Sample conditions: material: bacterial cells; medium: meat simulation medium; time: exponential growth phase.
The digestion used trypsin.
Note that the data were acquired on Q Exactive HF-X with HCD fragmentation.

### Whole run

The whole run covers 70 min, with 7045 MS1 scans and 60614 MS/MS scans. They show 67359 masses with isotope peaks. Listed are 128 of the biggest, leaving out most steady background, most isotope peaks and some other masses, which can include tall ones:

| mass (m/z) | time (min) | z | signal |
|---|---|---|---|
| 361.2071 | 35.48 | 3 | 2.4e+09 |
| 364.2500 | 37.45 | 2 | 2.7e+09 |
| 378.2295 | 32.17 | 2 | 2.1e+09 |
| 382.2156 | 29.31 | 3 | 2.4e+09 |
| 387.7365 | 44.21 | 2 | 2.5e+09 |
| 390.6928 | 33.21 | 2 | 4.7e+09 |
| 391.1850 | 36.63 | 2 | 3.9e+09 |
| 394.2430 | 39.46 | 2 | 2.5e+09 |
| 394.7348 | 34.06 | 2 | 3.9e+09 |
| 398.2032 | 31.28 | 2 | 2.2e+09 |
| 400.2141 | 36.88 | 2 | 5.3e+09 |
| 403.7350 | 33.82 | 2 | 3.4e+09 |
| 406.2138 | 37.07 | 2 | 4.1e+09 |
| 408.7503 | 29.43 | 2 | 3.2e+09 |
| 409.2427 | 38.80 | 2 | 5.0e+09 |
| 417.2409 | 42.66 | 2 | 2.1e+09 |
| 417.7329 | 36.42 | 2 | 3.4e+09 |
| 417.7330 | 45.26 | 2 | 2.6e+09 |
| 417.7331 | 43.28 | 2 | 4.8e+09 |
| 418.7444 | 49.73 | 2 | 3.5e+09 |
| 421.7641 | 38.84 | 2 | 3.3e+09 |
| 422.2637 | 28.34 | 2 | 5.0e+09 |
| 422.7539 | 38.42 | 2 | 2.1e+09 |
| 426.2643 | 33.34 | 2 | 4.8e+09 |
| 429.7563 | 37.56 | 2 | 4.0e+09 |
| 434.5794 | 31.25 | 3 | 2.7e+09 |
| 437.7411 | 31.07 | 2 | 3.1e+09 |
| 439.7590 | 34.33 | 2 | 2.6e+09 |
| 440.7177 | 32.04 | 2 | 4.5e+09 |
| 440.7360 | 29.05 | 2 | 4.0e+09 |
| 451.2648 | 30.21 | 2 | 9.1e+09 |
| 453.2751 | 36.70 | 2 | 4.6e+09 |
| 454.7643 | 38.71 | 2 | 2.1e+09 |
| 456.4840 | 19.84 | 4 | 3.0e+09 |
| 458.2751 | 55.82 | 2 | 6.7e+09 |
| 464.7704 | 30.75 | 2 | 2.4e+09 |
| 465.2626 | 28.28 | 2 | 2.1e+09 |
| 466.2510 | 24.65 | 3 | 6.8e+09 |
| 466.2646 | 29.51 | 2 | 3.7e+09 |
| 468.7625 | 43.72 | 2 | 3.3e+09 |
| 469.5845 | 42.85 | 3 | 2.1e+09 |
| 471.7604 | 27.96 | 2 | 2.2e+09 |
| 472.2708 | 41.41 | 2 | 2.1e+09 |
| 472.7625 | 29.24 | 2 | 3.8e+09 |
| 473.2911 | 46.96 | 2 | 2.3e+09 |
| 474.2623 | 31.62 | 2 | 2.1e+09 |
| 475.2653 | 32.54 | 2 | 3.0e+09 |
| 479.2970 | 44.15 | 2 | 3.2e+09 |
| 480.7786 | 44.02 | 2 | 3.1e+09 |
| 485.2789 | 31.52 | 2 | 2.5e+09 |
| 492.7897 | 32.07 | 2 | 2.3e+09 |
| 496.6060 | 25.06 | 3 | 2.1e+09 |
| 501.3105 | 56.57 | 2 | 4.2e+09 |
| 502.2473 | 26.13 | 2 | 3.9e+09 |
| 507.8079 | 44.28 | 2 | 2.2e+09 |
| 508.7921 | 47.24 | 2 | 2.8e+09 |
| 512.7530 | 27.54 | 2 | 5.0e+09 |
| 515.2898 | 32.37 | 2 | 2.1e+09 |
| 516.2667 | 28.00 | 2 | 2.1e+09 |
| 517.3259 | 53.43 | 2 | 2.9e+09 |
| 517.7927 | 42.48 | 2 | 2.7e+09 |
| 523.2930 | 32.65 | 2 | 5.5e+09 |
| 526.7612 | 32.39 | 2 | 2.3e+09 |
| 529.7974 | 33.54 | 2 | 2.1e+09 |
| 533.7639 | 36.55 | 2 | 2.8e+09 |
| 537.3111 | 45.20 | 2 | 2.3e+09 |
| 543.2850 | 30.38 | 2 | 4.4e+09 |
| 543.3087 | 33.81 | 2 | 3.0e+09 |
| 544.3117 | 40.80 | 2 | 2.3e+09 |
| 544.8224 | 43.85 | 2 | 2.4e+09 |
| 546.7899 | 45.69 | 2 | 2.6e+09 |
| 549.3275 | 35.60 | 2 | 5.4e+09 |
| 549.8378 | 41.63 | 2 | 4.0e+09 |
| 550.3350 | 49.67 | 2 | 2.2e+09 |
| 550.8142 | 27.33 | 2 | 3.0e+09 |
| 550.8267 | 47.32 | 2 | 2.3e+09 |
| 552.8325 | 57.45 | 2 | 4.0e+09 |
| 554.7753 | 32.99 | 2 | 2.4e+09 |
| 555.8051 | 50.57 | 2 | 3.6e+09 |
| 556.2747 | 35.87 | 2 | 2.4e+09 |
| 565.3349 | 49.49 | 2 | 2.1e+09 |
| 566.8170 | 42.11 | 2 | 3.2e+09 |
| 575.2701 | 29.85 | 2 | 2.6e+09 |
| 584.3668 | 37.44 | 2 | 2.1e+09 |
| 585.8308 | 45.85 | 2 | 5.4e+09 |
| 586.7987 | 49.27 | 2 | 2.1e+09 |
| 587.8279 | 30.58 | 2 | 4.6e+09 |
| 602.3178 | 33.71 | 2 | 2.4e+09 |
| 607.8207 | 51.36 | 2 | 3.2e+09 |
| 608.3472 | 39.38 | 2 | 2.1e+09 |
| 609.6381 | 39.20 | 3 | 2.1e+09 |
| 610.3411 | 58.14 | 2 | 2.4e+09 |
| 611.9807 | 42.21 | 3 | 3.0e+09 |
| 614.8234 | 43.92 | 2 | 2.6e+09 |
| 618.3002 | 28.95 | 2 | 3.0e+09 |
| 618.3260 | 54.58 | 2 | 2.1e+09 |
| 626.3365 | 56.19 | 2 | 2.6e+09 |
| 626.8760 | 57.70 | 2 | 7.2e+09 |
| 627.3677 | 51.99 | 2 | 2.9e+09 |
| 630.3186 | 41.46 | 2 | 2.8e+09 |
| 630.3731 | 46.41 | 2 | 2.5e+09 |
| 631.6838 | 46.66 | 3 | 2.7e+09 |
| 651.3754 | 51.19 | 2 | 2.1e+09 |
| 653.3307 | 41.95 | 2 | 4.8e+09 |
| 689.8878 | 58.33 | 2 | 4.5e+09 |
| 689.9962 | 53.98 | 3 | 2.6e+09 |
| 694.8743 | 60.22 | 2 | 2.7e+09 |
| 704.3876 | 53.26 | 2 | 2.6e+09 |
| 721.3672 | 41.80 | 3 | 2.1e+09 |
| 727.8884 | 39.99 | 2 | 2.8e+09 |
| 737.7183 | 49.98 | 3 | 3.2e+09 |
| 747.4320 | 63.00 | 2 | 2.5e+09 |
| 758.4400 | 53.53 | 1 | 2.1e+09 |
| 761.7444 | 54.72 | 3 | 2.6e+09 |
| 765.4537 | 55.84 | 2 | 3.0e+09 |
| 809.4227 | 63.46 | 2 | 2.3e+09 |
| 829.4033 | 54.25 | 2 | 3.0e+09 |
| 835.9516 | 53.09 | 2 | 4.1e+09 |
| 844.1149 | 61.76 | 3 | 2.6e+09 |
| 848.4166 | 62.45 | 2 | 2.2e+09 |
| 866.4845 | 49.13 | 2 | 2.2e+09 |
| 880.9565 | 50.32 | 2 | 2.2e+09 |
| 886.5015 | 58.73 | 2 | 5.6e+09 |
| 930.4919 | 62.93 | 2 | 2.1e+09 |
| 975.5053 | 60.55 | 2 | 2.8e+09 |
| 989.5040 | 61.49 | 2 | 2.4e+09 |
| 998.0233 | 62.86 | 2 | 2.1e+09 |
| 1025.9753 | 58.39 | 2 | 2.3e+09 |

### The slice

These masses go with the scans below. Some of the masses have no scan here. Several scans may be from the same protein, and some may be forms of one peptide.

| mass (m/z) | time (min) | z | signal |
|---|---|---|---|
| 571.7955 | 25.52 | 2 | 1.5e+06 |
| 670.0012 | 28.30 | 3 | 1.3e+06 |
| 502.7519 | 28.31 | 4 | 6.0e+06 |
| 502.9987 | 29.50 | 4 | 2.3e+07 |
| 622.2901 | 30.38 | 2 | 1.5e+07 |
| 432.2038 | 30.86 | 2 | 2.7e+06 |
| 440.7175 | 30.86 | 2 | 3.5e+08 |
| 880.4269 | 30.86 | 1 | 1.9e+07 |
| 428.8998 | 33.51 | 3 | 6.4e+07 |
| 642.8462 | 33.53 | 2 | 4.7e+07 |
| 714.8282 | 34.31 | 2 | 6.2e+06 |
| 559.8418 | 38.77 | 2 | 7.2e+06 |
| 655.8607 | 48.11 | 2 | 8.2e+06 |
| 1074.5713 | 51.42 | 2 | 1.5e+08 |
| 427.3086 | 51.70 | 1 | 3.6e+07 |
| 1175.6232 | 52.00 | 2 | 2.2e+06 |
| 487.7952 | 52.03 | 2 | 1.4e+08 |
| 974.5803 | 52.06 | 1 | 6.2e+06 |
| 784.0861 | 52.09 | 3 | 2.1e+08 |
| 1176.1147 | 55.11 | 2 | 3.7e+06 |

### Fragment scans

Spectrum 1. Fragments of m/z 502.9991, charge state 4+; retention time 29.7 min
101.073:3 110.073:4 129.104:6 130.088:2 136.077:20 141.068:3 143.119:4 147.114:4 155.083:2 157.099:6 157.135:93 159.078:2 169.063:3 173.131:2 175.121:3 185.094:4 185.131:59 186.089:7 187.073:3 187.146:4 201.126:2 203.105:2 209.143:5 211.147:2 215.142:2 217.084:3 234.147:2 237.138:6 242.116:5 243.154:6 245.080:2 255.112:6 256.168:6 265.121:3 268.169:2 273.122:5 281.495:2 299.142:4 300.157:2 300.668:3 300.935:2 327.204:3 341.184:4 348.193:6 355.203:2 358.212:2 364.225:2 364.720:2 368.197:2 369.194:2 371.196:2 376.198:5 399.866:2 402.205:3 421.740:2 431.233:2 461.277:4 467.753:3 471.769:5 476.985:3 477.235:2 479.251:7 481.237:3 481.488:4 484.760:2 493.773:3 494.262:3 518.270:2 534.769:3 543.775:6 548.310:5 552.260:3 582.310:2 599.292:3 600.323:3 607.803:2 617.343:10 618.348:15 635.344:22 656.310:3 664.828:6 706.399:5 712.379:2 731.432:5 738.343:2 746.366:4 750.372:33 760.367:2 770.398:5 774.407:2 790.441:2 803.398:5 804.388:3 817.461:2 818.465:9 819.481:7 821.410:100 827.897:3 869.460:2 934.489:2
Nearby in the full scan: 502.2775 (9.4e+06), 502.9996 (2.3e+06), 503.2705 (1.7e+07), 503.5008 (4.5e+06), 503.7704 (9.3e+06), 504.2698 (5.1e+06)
Peak annotations: y1 (175.121), y4++ (243.154), y5 (600.323), y5++ (300.668), y6++ (364.720), y8++ (479.251), y9++ (543.775), y10++ (607.803), y11++ (664.828), y12++ (746.366), y13++ (827.897), y13+++ (552.260), y16++++ (481.237), b2 (185.094), b3 (242.116), b4 (355.203), b5 (518.270), y9-H2O++ (534.769), y10-NH3++ (599.292), y11-NH3++ (656.310), a2 (157.099), a4 (327.204), immonium Q (101.073), immonium Y (136.077), y16++++ iso1 (481.488)
Proposed peptide: SPGIYYNQENDKN(deam)GRPR
P(correct): 80%
Next best: SPGIYYNQEN(deam)DKNGRPR - 10%
The peaks do not settle the modification site.
Source protein: DNA-directed RNA polymerase subunit beta (rpoB, A0A9Q3SW08)

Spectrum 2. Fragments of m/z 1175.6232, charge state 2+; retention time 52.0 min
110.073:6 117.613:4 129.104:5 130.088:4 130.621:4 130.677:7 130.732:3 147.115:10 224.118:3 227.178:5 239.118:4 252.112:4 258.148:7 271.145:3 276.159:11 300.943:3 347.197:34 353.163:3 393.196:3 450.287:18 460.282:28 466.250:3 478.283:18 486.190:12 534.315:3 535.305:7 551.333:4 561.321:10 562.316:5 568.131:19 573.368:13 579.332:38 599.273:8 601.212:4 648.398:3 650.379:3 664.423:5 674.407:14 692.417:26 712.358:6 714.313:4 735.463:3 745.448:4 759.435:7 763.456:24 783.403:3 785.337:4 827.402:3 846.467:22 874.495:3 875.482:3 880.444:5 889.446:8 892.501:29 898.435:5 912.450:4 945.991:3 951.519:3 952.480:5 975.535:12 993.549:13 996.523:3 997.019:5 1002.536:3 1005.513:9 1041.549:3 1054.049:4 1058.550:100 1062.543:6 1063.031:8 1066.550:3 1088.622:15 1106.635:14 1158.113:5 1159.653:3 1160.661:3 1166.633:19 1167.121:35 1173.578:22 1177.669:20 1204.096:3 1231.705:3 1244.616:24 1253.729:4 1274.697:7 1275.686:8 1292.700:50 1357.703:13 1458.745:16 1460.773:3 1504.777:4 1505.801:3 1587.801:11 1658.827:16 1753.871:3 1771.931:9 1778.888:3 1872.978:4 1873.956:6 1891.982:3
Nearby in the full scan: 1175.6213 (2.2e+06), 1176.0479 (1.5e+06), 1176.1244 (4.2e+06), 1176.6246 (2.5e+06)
Peak annotations: y1 (147.115), y2 (276.159), y3 (347.197), y4 (460.282), y5 (573.368), y7 (759.435), y8 (846.467), y10 (1058.550), y11 (1173.578), y12 (1244.616), y13 (1357.703), y14 (1458.745), y15 (1587.801), y16 (1658.827), y17 (1771.931), y18 (1872.978), y19++ (1005.513), y20++ (1062.543), b2 (227.178), b4 (478.283), b5 (579.332), b6 (692.417), b7 (763.456), b8 (892.501), b9 (993.549), b10 (1106.635), b11 (1177.669), b12 (1292.700), b14 (1504.777), b17++ (889.446), b18++ (945.991), b19++ (1002.536), y1-H2O (129.104), y1-NH3 (130.088), y2-H2O (258.148), b5-H2O (561.321), b6-H2O (674.407), b7-H2O (745.448), b8-H2O (874.495), b8-NH3 (875.482), b9-H2O (975.535), b10-H2O (1088.622), b11-H2O (1159.653), b12-H2O (1274.697), b12-NH3 (1275.686), b17-H2O++ (880.444), b18-NH3 (1873.956), a4 (450.287), a5 (551.333), a6 (664.423), a7 (735.463), p-NH3++ (1167.121), int(NH-CO) (224.118), int(HT) (239.118), int(NH) (252.112), int(NHT) (353.163), int(LNHT) (466.250), int(PDSGE) (486.190), int(PDSGEI) (599.273), immonium H (110.073), b11-H2O iso1 (1160.661)
Proposed peptide: LLNHTLAETLADPDSGEIIAEK
P(correct): 99%
Source protein: DNA-directed RNA polymerase subunit beta (rpoB, A0A9Q3SW08)

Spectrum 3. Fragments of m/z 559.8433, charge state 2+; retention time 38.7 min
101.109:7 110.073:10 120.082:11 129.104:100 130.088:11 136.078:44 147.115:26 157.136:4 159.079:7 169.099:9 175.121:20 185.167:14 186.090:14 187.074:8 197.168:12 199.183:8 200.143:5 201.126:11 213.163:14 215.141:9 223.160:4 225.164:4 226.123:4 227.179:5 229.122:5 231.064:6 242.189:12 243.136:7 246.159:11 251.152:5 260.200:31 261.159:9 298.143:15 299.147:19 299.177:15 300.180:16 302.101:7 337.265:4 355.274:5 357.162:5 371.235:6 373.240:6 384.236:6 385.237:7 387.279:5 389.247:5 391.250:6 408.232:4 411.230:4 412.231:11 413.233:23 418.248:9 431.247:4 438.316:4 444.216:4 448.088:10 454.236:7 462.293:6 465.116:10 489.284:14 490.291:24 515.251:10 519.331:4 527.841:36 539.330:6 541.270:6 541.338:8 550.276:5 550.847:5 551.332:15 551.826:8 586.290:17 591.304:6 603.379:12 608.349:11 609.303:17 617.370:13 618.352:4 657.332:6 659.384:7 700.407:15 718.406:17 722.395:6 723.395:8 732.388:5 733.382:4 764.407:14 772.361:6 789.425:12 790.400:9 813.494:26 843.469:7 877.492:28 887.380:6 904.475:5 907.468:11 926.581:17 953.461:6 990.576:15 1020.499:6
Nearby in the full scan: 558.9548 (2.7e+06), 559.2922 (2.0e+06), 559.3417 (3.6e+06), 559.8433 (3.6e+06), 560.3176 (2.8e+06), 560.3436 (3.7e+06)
Peak annotations: y1 (175.121), y3 (387.279), y5 (617.370), y6 (764.407), y7 (877.492), y8 (990.576), b2 (242.189), b3 (355.274), y5-H2O++ (300.180), y6-CH4SO (700.407), y7-CH4SO (813.494), y8-CH4SO (926.581), b2-NH3 (225.164), b3-H2O (337.265), b4-CH4SO (438.316), a1 (101.109), p-CH4SO++ (527.841), p-NH3++ (551.332)
Proposed peptide: KLLM(ox)TELVR
P(correct): 90%
Source protein: DNA-directed RNA polymerase subunit beta (rpoB, A0A9Q3SW08)
Probably mixed in: AKEDAAADDADLTELK, charge 3, m/z 559.28; its peaks: y1 (147.115), b2 (200.143), y2 (260.200), y3 (389.247), b4 (444.216), y4 (490.291), b5 (515.251), b6 (586.290), y5 (603.379), b7 (657.332), y6 (718.406), b8 (772.361), b9 (887.380), y8 (904.475)

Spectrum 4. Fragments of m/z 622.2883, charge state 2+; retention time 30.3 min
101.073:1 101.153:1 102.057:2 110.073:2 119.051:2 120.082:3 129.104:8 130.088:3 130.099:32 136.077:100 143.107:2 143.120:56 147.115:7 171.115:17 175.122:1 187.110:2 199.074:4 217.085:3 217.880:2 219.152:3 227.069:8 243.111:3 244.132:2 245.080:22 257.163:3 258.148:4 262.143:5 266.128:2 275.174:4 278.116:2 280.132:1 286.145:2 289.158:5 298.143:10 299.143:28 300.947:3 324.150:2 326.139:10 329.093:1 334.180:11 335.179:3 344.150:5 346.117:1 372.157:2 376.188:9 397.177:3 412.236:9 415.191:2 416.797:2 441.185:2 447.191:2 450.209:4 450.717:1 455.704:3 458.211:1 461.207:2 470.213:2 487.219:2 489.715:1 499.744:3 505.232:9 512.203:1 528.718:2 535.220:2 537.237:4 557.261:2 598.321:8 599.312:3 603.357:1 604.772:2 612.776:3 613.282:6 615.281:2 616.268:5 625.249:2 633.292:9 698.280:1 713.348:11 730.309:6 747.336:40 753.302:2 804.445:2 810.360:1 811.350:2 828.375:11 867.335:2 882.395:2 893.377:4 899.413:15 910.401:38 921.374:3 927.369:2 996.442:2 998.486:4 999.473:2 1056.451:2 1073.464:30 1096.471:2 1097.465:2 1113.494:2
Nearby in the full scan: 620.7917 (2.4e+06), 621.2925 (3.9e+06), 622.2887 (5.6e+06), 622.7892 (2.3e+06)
Peak annotations: y1 (147.115), y2 (262.143), y3 (376.188), y4 (505.232), y5 (633.292), y6 (747.336), y7 (910.401), y7++ (455.704), y8 (1073.464), y8++ (537.237), b2 (171.115), b3 (334.180), b9 (1097.465), y1-H2O (129.104), y1-NH3 (130.088), y2-H2O (244.132), y4-H2O (487.219), y5-H2O (615.281), y5-NH3 (616.268), y6-NH3 (730.309), y7-NH3 (893.377), y7-NH3++ (447.191), y8-NH3++ (528.718), a2 (143.120), p-H2O++ (613.282), int(NQ) (243.111), int(YN) (278.116), int(NQE) (372.157), int(YYN) (441.185), int(YNQE) (535.220), immonium Q (101.073), immonium E (102.057), immonium Y (136.077)
Proposed peptide: GIYYNQENDK
P(correct): 99%
Source protein: DNA-directed RNA polymerase subunit beta (rpoB, A0A9Q3SW08)

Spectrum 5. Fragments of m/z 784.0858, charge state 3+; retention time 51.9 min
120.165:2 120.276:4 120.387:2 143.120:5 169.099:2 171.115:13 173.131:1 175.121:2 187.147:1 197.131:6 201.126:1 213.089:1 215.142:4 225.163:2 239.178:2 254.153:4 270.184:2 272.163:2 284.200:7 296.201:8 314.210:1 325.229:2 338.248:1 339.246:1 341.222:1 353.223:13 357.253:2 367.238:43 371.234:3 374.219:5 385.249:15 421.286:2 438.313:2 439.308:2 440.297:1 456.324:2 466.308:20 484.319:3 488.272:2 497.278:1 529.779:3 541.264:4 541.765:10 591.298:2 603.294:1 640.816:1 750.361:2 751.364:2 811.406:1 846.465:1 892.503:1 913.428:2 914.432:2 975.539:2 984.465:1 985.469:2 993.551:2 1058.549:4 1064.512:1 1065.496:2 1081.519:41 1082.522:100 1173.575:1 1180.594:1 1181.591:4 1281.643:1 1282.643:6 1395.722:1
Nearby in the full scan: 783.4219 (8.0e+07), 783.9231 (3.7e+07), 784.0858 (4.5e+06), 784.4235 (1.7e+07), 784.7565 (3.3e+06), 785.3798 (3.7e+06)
Same neutral mass as scan 2, in a different charge state and at about the same time. The peaks in common include that scan's b8, b9, y8, y10 and y11.
Peak annotations: y8 (846.465), y10 (1058.549), y10++ (529.779), y11 (1173.575), b3 (341.222), b8 (892.503), b9 (993.551), b9++ (497.278), b9-H2O (975.539), b9-H2O++ (488.272)
Proposed peptide: LLNHTLAETLADPDSGEIIAEK
P(correct): 90%
Source protein: DNA-directed RNA polymerase subunit beta (rpoB, A0A9Q3SW08)

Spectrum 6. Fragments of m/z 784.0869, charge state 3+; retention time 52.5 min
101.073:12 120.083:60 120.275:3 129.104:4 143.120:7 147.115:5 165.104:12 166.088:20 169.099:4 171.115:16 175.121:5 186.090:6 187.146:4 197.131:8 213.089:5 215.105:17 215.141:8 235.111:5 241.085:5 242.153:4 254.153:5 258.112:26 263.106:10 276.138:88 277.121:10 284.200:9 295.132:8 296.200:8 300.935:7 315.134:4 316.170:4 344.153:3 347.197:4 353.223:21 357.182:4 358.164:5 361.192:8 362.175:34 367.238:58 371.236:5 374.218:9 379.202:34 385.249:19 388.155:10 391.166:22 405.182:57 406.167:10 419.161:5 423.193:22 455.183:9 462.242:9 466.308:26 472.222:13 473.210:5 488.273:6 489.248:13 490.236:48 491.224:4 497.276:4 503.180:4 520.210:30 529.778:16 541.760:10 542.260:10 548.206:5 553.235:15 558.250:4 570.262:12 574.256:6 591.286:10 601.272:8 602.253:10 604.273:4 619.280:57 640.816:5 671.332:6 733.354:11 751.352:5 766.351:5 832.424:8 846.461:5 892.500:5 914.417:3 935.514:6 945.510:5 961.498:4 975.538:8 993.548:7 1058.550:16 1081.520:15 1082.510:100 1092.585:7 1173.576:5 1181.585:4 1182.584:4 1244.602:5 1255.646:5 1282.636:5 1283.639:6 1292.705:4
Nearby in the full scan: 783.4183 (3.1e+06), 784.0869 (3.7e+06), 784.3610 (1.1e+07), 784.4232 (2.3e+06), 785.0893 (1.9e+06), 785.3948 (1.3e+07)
The same precursor as scan 5. The peaks in common include scan 5's b8, b9, b9++, y8, y10, y10++ and y11.
Peak annotations: y1 (147.115), y3 (347.197), y8 (846.461), y9 (961.498), y10 (1058.550), y10++ (529.778), y11 (1173.576), y12 (1244.602), b8 (892.500), b9 (993.548), b9++ (497.276), b12 (1292.705), y1-H2O (129.104), b9-H2O (975.538), b9-H2O++ (488.273)
Proposed peptide: LLNHTLAETLADPDSGEIIAEK
P(correct): 90%
Source protein: DNA-directed RNA polymerase subunit beta (rpoB, A0A9Q3SW08)

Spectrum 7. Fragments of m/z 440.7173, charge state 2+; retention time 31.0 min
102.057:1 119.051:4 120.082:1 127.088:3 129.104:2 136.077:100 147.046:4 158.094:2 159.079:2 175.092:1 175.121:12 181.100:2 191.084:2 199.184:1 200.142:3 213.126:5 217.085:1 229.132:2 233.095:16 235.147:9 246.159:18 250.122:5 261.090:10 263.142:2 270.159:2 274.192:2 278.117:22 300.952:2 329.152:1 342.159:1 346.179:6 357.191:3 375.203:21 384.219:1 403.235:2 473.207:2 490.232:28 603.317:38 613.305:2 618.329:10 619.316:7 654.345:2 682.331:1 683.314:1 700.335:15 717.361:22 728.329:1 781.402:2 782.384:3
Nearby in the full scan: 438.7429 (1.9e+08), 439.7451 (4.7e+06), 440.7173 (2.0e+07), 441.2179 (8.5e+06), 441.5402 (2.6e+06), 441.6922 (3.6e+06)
Peak annotations: y1 (175.121), y2 (246.159), y3 (375.203), y4 (490.232), y5 (603.317), y6 (717.361), b2 (278.117), y1-NH3 (158.094), y2-NH3 (229.132), y3-H2O (357.191), y4-NH3 (473.207), y6-NH3 (700.335), b2-NH3 (261.090), a2 (250.122), immonium E (102.057), immonium Y (136.077)
Proposed peptide: YNIDEAR
P(correct): 99%
Source protein: DNA-directed RNA polymerase subunit beta (rpoB, A0A9Q3SW08)

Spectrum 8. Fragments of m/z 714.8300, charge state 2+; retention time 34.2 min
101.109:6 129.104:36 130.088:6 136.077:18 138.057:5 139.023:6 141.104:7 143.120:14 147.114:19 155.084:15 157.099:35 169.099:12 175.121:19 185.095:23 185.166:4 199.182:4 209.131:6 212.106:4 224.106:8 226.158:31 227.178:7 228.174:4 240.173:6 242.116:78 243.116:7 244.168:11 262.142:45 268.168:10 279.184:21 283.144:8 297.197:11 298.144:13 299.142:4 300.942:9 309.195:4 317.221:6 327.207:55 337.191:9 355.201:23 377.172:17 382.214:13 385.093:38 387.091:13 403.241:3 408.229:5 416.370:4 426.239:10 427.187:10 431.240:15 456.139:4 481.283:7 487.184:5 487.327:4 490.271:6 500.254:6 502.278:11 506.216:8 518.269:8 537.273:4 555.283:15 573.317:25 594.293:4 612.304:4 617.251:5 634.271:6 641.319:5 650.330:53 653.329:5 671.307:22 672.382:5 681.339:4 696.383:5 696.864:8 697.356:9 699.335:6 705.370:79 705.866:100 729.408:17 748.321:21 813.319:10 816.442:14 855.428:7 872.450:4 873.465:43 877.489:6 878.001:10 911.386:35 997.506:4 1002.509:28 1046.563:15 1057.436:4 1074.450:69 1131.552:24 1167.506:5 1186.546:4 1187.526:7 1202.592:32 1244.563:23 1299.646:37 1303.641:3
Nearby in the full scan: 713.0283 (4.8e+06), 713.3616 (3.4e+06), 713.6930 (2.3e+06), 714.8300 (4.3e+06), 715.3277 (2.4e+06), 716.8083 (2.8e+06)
Peak annotations: y1 (147.114), y2 (262.142), y3 (377.172), y4 (506.216), y5 (634.271), y6 (748.321), y7 (911.386), y8 (1074.450), y9 (1187.526), y10 (1244.563), y11++ (671.307), b2 (185.095), b3 (242.116), b4 (355.201), b5 (518.269), b6 (681.339), b10 (1167.506), y1-H2O (129.104), y1-NH3 (130.088), y5-NH3 (617.251), y8-NH3 (1057.436), b3-H2O (224.106), b4-H2O (337.191), b5-H2O (500.254), a2 (157.099), a4 (327.207), a5 (490.271), int(PGI) (268.168), int(NQEN(deam)) (487.184), immonium K (101.109), immonium Y (136.077)
Proposed peptide: SPGIYYNQEN(deam)DK
P(correct): 99%
Source protein: DNA-directed RNA polymerase subunit beta (rpoB, A0A9Q3SW08)

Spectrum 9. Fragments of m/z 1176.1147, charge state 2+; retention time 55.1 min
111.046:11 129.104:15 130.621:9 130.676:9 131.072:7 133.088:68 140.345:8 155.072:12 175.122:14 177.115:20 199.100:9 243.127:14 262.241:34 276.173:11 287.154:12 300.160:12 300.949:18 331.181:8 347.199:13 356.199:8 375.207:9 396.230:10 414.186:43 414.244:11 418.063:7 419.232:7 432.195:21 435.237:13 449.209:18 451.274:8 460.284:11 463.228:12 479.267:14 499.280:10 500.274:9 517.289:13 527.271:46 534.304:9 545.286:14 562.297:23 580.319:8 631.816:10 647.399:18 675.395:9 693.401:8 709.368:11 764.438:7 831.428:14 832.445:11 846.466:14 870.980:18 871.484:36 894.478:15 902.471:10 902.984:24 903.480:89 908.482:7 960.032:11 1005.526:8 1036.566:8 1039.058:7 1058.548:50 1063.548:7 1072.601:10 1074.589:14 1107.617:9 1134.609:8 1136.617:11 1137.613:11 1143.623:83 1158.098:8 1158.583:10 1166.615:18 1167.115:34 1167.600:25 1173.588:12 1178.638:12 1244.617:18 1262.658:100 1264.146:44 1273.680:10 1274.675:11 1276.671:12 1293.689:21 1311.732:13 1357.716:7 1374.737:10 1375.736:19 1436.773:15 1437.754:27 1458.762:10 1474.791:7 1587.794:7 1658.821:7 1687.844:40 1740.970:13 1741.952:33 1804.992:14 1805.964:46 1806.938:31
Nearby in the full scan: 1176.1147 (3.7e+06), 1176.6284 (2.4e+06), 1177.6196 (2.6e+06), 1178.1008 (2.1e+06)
Against scan 6, this peptide measures about 0.98 Da heavier. Shared peaks include scan 6's y3, y8, y10, y11 and y12. Moved by the same mass: that scan's b12 to 1293.689.
Peak annotations: y3 (347.199), y4 (460.284), y8 (846.466), y10 (1058.548), y11 (1173.588), y12 (1244.617), y13 (1357.716), y14 (1458.762), y15 (1587.794), y16 (1658.821), y19++ (1005.526), b4 (479.267), b5 (580.319), b6 (693.401), b7 (764.438), b10 (1107.617), b12 (1293.689), y1-H2O (129.104), b6-H2O (675.395), b12-NH3 (1276.671), a4 (451.274), p-H2O++ (1167.115), p-NH3++ (1167.600)
Proposed peptide: LLN(deam)HTLAETLADPDSGEIIAEK
P(correct): 85%
Source protein: DNA-directed RNA polymerase subunit beta (rpoB, A0A9Q3SW08)

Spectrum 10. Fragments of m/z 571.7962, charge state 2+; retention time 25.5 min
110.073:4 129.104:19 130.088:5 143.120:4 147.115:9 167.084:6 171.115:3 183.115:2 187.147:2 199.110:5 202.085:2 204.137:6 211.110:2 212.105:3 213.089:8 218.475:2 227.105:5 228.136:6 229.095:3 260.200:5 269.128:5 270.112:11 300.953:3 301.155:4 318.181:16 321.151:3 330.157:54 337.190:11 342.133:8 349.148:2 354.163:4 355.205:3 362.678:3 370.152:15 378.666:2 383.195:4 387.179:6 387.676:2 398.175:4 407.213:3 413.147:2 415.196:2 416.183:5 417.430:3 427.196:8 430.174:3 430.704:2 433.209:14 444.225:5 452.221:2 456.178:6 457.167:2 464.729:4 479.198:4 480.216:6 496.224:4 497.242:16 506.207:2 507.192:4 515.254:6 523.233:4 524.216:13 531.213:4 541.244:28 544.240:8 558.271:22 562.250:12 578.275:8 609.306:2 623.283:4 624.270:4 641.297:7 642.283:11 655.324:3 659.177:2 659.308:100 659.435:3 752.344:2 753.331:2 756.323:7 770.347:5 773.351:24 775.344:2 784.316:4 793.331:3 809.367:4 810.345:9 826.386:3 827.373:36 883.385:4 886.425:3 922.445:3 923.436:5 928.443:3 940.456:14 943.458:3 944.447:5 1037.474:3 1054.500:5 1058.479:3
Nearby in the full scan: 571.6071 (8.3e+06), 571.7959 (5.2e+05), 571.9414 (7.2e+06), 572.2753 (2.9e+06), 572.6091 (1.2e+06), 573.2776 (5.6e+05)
Peak annotations: y1 (147.115), y2 (260.200), y7++ (407.213), y8 (928.443), y8++ (464.729), y9++ (515.254), b8 (883.385), y1-H2O (129.104), y1-NH3 (130.088), a2 (187.147), immonium H (110.073)
Proposed peptide: LTN(deam)HETGEIK
P(correct): 60%
Source protein: DNA-directed RNA polymerase subunit beta (rpoB, A0A9Q3SW08), if the peptide is right

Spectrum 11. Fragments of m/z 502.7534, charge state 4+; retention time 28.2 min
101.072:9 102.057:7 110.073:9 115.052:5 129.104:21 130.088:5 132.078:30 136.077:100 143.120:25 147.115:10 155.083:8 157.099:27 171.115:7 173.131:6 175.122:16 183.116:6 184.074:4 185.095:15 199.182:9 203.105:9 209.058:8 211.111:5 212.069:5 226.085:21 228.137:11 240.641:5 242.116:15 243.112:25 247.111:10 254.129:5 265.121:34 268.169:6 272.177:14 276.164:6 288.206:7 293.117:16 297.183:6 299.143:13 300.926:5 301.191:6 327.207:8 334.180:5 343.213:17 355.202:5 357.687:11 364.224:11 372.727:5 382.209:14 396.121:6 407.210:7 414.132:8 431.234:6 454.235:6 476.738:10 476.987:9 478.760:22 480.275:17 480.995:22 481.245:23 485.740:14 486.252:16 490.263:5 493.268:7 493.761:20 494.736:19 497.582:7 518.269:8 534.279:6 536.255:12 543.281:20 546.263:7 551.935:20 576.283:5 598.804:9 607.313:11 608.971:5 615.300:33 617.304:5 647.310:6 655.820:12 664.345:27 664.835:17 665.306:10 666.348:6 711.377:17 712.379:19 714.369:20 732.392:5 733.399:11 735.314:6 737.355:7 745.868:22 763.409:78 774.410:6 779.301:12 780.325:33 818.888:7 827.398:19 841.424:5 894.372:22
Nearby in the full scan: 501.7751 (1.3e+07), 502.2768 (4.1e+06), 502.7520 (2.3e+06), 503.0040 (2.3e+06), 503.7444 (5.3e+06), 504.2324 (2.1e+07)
Against scan 8, this peptide measures about 579.34 Da heavier. The peaks in common include that scan's b2, b3, b4 and b5.
Peak annotations: y1 (175.122), y2 (272.177), y6++ (364.224), y8++ (478.760), y9++ (543.281), y10++ (607.313), y12++ (745.868), y12+++ (497.582), y13++ (827.398), y13+++ (551.935), y16++++ (480.995), b2 (185.095), b3 (242.116), b4 (355.202), b5 (518.269), y9-H2O++ (534.279), y10-NH3++ (598.804), y11-NH3++ (655.820), y12-NH3++ (737.355), y13-NH3++ (818.888), a2 (157.099), a4 (327.207), int(PGI) (268.169), int(GIY) (334.180), int(PGIY) (431.234), immonium Q (101.072), immonium E (102.057), immonium Y (136.077), y16++++ iso1 (481.245)
Proposed peptide: SPGIYYNQENDKNGRPR
P(correct): 99%
Source protein: DNA-directed RNA polymerase subunit beta (rpoB, A0A9Q3SW08)

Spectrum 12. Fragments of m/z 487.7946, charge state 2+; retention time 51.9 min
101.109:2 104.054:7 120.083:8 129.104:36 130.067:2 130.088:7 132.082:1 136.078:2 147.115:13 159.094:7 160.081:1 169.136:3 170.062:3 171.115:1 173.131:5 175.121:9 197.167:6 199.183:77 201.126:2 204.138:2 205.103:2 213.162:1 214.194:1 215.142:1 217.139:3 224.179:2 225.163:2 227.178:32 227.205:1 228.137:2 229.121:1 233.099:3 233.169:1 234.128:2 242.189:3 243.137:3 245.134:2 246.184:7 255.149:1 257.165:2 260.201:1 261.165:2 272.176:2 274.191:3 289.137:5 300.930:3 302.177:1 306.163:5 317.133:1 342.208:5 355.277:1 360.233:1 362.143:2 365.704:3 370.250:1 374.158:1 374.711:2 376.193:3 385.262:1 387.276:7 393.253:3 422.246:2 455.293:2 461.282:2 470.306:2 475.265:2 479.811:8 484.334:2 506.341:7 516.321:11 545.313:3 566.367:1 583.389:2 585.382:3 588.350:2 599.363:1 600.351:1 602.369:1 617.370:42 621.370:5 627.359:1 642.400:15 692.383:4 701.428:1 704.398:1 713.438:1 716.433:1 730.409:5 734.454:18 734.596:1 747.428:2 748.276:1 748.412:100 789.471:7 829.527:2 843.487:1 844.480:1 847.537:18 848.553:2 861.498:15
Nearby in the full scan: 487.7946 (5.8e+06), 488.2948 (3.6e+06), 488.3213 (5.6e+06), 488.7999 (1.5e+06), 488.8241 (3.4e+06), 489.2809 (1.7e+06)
Relative to scan 3, this peptide measures about 144.10 Da lighter. The peaks in common include that scan's y1, y3 and y5.
Peak annotations: y1 (175.121), y2 (274.191), y3 (387.276), y4 (516.321), y5 (617.370), y6 (748.412), y6++ (374.711), y7 (861.498), b2 (227.178), y2-NH3 (257.165), y3-NH3 (370.250), y5-H2O (599.363), y6-H2O++ (365.704), y7-H2O (843.487), y7-H2O++ (422.246), a2 (199.183), int(MT-CO) (205.103), int(LV) (213.162), int(EL-CO) (215.142), int(LM-CO) (217.139), int(MT) (233.099), int(EL) (243.137), int(LM) (245.134), int(ELV) (342.208), int(MTE) (362.143), immonium M (104.054)
Proposed peptide: LLMTELVR
P(correct): 99%
Source protein: DNA-directed RNA polymerase subunit beta (rpoB, A0A9Q3SW08)
Probably mixed in: KLIDLFVK, charge 2, m/z 488.32; its peaks: y1 (147.115), b2 (242.189), y2 (246.184), b3 (355.277), y3 (393.253), b4 (470.306), y4 (506.341), b5 (583.389), y5 (621.370), y6 (734.454), b7 (829.527), y7 (847.537)

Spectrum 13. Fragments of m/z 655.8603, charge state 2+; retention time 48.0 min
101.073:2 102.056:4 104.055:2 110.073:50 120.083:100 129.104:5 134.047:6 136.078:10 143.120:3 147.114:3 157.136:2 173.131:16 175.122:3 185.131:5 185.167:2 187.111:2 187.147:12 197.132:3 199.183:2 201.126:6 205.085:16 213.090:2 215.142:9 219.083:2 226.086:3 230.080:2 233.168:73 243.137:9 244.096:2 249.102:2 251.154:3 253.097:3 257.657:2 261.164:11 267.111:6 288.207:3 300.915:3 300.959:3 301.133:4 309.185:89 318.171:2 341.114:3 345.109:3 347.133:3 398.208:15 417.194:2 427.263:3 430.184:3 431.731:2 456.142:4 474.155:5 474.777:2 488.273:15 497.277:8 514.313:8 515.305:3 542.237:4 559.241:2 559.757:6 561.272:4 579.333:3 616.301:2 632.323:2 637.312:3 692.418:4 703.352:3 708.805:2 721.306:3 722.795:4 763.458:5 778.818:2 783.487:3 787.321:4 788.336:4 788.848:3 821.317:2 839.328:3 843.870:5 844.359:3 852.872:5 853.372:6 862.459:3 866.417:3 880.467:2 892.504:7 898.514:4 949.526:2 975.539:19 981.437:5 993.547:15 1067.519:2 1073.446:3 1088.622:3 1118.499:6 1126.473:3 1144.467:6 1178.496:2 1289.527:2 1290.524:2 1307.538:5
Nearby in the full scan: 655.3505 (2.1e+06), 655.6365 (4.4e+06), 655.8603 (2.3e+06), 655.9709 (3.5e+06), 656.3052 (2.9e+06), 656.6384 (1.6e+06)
Compared with scan 2, this peptide measures about 1039.53 Da lighter. The peaks in common include that scan's b5, b6, b7, b8 and b9. Moved by the same mass: scan 2's y11 to 134.047 (y1 here), y12 to 205.085 (y2 here), y13 to 318.171 (y3 here).
Peak annotations: y1 (134.047), y2 (205.085), y3 (318.171), b5 (579.333), b6 (692.418), b7 (763.458), b8 (892.504), b9 (993.547), b9++ (497.277), y10-NH3 (1067.519), b9-H2O (975.539), b9-H2O++ (488.273), b10-H2O (1088.622), a2 (199.183), immonium E (102.056), immonium H (110.073)
Proposed peptide: LLNHTLAETLAD
P(correct): 99%
Source protein: DNA-directed RNA polymerase subunit beta (rpoB, A0A9Q3SW08)

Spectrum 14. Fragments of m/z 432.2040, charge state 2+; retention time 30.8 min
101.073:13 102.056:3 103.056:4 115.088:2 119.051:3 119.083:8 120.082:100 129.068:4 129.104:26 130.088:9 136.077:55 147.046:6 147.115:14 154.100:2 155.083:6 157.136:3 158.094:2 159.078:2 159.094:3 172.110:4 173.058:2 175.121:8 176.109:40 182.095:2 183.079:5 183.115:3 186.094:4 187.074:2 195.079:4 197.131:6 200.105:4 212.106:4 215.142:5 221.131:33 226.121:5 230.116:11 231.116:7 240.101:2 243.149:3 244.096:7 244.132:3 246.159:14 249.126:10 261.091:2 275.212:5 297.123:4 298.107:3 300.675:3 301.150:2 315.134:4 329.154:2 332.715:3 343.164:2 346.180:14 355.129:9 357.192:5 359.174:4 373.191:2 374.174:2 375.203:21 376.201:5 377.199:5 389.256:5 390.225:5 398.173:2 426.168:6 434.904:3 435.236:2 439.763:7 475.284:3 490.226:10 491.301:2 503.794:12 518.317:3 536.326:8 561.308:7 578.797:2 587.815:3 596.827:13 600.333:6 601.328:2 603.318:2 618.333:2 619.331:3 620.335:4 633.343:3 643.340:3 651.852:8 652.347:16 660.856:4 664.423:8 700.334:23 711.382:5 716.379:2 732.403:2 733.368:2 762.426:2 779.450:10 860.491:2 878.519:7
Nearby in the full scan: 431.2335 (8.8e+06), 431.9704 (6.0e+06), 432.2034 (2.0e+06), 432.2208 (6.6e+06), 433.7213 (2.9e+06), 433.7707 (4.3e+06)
Relative to scan 7, the neutral mass is about 17.03 Da lighter. Recurring here: scan 7's y1, y2, y3 and y5. Shifted by that mass: scan 7's b2 to 261.091, y6 to 700.334.
Peak annotations: y1 (175.121), y2 (246.159), y3 (375.203), y5 (603.318), y6 (700.334), b2 (261.091), b3 (374.174), y1-NH3 (158.094), y3-H2O (357.192), a3 (346.180), immonium E (102.056), immonium Y (136.077)
Proposed peptide: YN(-nh3)IDEAR
P(correct): 75%
Source protein: DNA-directed RNA polymerase subunit beta (rpoB, A0A9Q3SW08), if the peptide is right

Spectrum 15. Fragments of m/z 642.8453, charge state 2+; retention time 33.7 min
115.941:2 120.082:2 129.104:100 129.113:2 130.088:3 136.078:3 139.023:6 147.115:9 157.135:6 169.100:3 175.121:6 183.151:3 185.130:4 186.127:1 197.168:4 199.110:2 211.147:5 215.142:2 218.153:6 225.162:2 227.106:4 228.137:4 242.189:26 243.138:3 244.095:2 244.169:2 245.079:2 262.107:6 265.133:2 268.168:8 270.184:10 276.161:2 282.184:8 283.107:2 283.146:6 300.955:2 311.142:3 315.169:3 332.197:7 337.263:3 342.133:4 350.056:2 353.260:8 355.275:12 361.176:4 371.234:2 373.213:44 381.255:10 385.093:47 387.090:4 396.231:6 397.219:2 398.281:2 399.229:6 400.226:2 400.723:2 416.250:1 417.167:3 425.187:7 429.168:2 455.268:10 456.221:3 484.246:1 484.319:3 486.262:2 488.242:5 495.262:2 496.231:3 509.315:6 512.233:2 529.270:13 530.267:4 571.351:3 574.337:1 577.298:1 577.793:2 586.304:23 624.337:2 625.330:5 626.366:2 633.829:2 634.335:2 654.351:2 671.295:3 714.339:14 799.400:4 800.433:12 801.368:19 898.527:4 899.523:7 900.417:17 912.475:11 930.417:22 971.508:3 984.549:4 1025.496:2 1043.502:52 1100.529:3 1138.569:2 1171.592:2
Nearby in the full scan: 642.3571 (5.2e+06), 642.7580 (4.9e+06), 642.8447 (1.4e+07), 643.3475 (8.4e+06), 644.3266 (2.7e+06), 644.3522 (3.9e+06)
Peak annotations: y1 (147.115), y2 (276.161), y3 (373.213), y4 (488.242), y6 (714.339), y7 (801.368), y8 (930.417), y9 (1043.502), y10 (1171.592), y10++ (586.304), b2 (242.189), b3 (355.275), b4 (484.319), b5 (571.351), b7++ (399.229), b8 (912.475), b10 (1138.569), y1-H2O (129.104), y1-NH3 (130.088), y9-H2O (1025.496), y10-H2O++ (577.298), y10-NH3++ (577.793), b2-NH3 (225.162), b3-H2O (337.263), p-NH3++ (634.335), int(PED) (342.133), int(KIE) (371.234), int(SPED) (429.168)
Proposed peptide: IKIESPEDPEK
P(correct): 99%
Source protein: DNA-directed RNA polymerase subunit beta (rpoB, A0A9Q3SW08)

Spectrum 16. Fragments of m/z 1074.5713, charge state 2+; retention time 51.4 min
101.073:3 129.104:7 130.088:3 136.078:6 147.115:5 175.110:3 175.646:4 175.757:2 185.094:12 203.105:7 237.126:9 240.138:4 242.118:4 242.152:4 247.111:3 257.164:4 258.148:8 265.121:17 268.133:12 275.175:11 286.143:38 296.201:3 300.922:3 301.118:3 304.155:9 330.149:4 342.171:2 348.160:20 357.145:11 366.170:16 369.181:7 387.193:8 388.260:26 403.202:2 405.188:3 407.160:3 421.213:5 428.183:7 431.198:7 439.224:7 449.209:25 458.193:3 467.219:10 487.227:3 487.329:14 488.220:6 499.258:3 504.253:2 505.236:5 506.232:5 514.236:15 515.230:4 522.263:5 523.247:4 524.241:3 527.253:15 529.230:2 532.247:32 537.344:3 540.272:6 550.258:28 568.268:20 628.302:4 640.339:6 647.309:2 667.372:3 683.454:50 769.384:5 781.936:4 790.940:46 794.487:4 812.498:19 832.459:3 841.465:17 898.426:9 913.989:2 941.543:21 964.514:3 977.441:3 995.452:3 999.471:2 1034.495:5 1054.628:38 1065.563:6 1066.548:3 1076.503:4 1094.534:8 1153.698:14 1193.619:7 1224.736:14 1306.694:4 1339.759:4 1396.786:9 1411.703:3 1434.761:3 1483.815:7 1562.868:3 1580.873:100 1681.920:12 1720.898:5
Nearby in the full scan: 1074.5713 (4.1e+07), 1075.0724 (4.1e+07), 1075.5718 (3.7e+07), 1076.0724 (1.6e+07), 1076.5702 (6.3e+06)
Peak annotations: y1 (147.115), y2 (275.175), y3 (388.260), y4 (487.329), y6 (683.454), y7 (812.498), y8 (941.543), y9 (1054.628), y10 (1153.698), y11 (1224.736), y12 (1339.759), y13 (1396.786), y14 (1483.815), y15 (1580.873), y15++ (790.940), y16 (1681.920), y16++ (841.465), b2 (203.105), b3 (304.155), b4 (467.219), b5 (568.268), b10 (995.452), y1-H2O (129.104), y1-NH3 (130.088), y2-H2O (257.164), y2-NH3 (258.148), y7-H2O (794.487), y15-H2O (1562.868), y15-H2O++ (781.936), y16-H2O++ (832.459), y17-H2O++ (913.989), y18-H2O++ (964.514), b2-H2O (185.094), b3-H2O (286.143), b4-H2O (449.209), b5-H2O (550.258), b6-H2O (647.309), b10-H2O (977.441), b11-H2O (1076.503), a2 (175.110), a4 (439.224), a5 (540.272), p-H2O++ (1065.563), int(TY-CO) (237.126), int(PSG) (242.118), int(LQ) (242.152), int(TY-H2O) (247.111), int(TY) (265.121), int(PVV) (296.201), int(TTY-H2O) (348.160), int(PSGD) (357.145), int(TTY) (366.170), int(PSGDA) (428.183), int(PSGDAV) (527.253), int(PVVLQ) (537.344), immonium Q (101.073), immonium Y (136.078)
Proposed peptide: TTTYTPSGDAVLEEPVVLQK
P(correct): 99%
Source protein: DNA-directed RNA polymerase subunit beta (rpoB, A0A9Q3SW08)

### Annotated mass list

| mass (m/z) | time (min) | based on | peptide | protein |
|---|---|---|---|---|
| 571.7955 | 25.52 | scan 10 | LTN(deam)HETGEIK (uncertain) | rpoB, if the peptide is right |
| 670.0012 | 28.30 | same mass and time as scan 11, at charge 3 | SPGIYYNQENDKNGRPR | rpoB |
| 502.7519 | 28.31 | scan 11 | SPGIYYNQENDKNGRPR | rpoB |
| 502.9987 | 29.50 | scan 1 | SPGIYYNQENDKN(deam)GRPR (site uncertain) | rpoB |
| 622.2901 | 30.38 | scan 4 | GIYYNQENDK | rpoB |
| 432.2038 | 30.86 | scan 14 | YN(-nh3)IDEAR (uncertain) | rpoB, if the peptide is right |
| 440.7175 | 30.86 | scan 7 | YNIDEAR | rpoB |
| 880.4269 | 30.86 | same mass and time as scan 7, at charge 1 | YNIDEAR | rpoB |
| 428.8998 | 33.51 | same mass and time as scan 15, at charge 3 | IKIESPEDPEK | rpoB |
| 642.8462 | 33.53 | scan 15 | IKIESPEDPEK | rpoB |
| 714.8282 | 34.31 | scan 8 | SPGIYYNQEN(deam)DK | rpoB |
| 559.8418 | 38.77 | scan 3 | KLLM(ox)TELVR | rpoB |
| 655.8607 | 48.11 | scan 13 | LLNHTLAETLAD | rpoB |
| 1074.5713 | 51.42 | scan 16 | TTTYTPSGDAVLEEPVVLQK | rpoB |
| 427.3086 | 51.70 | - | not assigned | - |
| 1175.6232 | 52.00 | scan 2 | LLNHTLAETLADPDSGEIIAEK | rpoB |
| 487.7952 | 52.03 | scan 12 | LLMTELVR | rpoB |
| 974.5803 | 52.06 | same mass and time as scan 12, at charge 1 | LLMTELVR | rpoB |
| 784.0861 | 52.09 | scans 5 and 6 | LLNHTLAETLADPDSGEIIAEK | rpoB |
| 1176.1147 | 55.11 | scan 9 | LLN(deam)HTLAETLADPDSGEIIAEK | rpoB |

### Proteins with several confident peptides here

- Scans 1, 2, 3, 4, 5, 6, 7, 8, 9, 11, 12, 13, 15 and 16: 10 peptides of DNA-directed RNA polymerase subunit beta (rpoB, A0A9Q3SW08). These scans cover residues 76-82, 141-157, 189-197, 291-312 and 335-365 of its 1204 residues. Scans 10 and 14 may belong here too.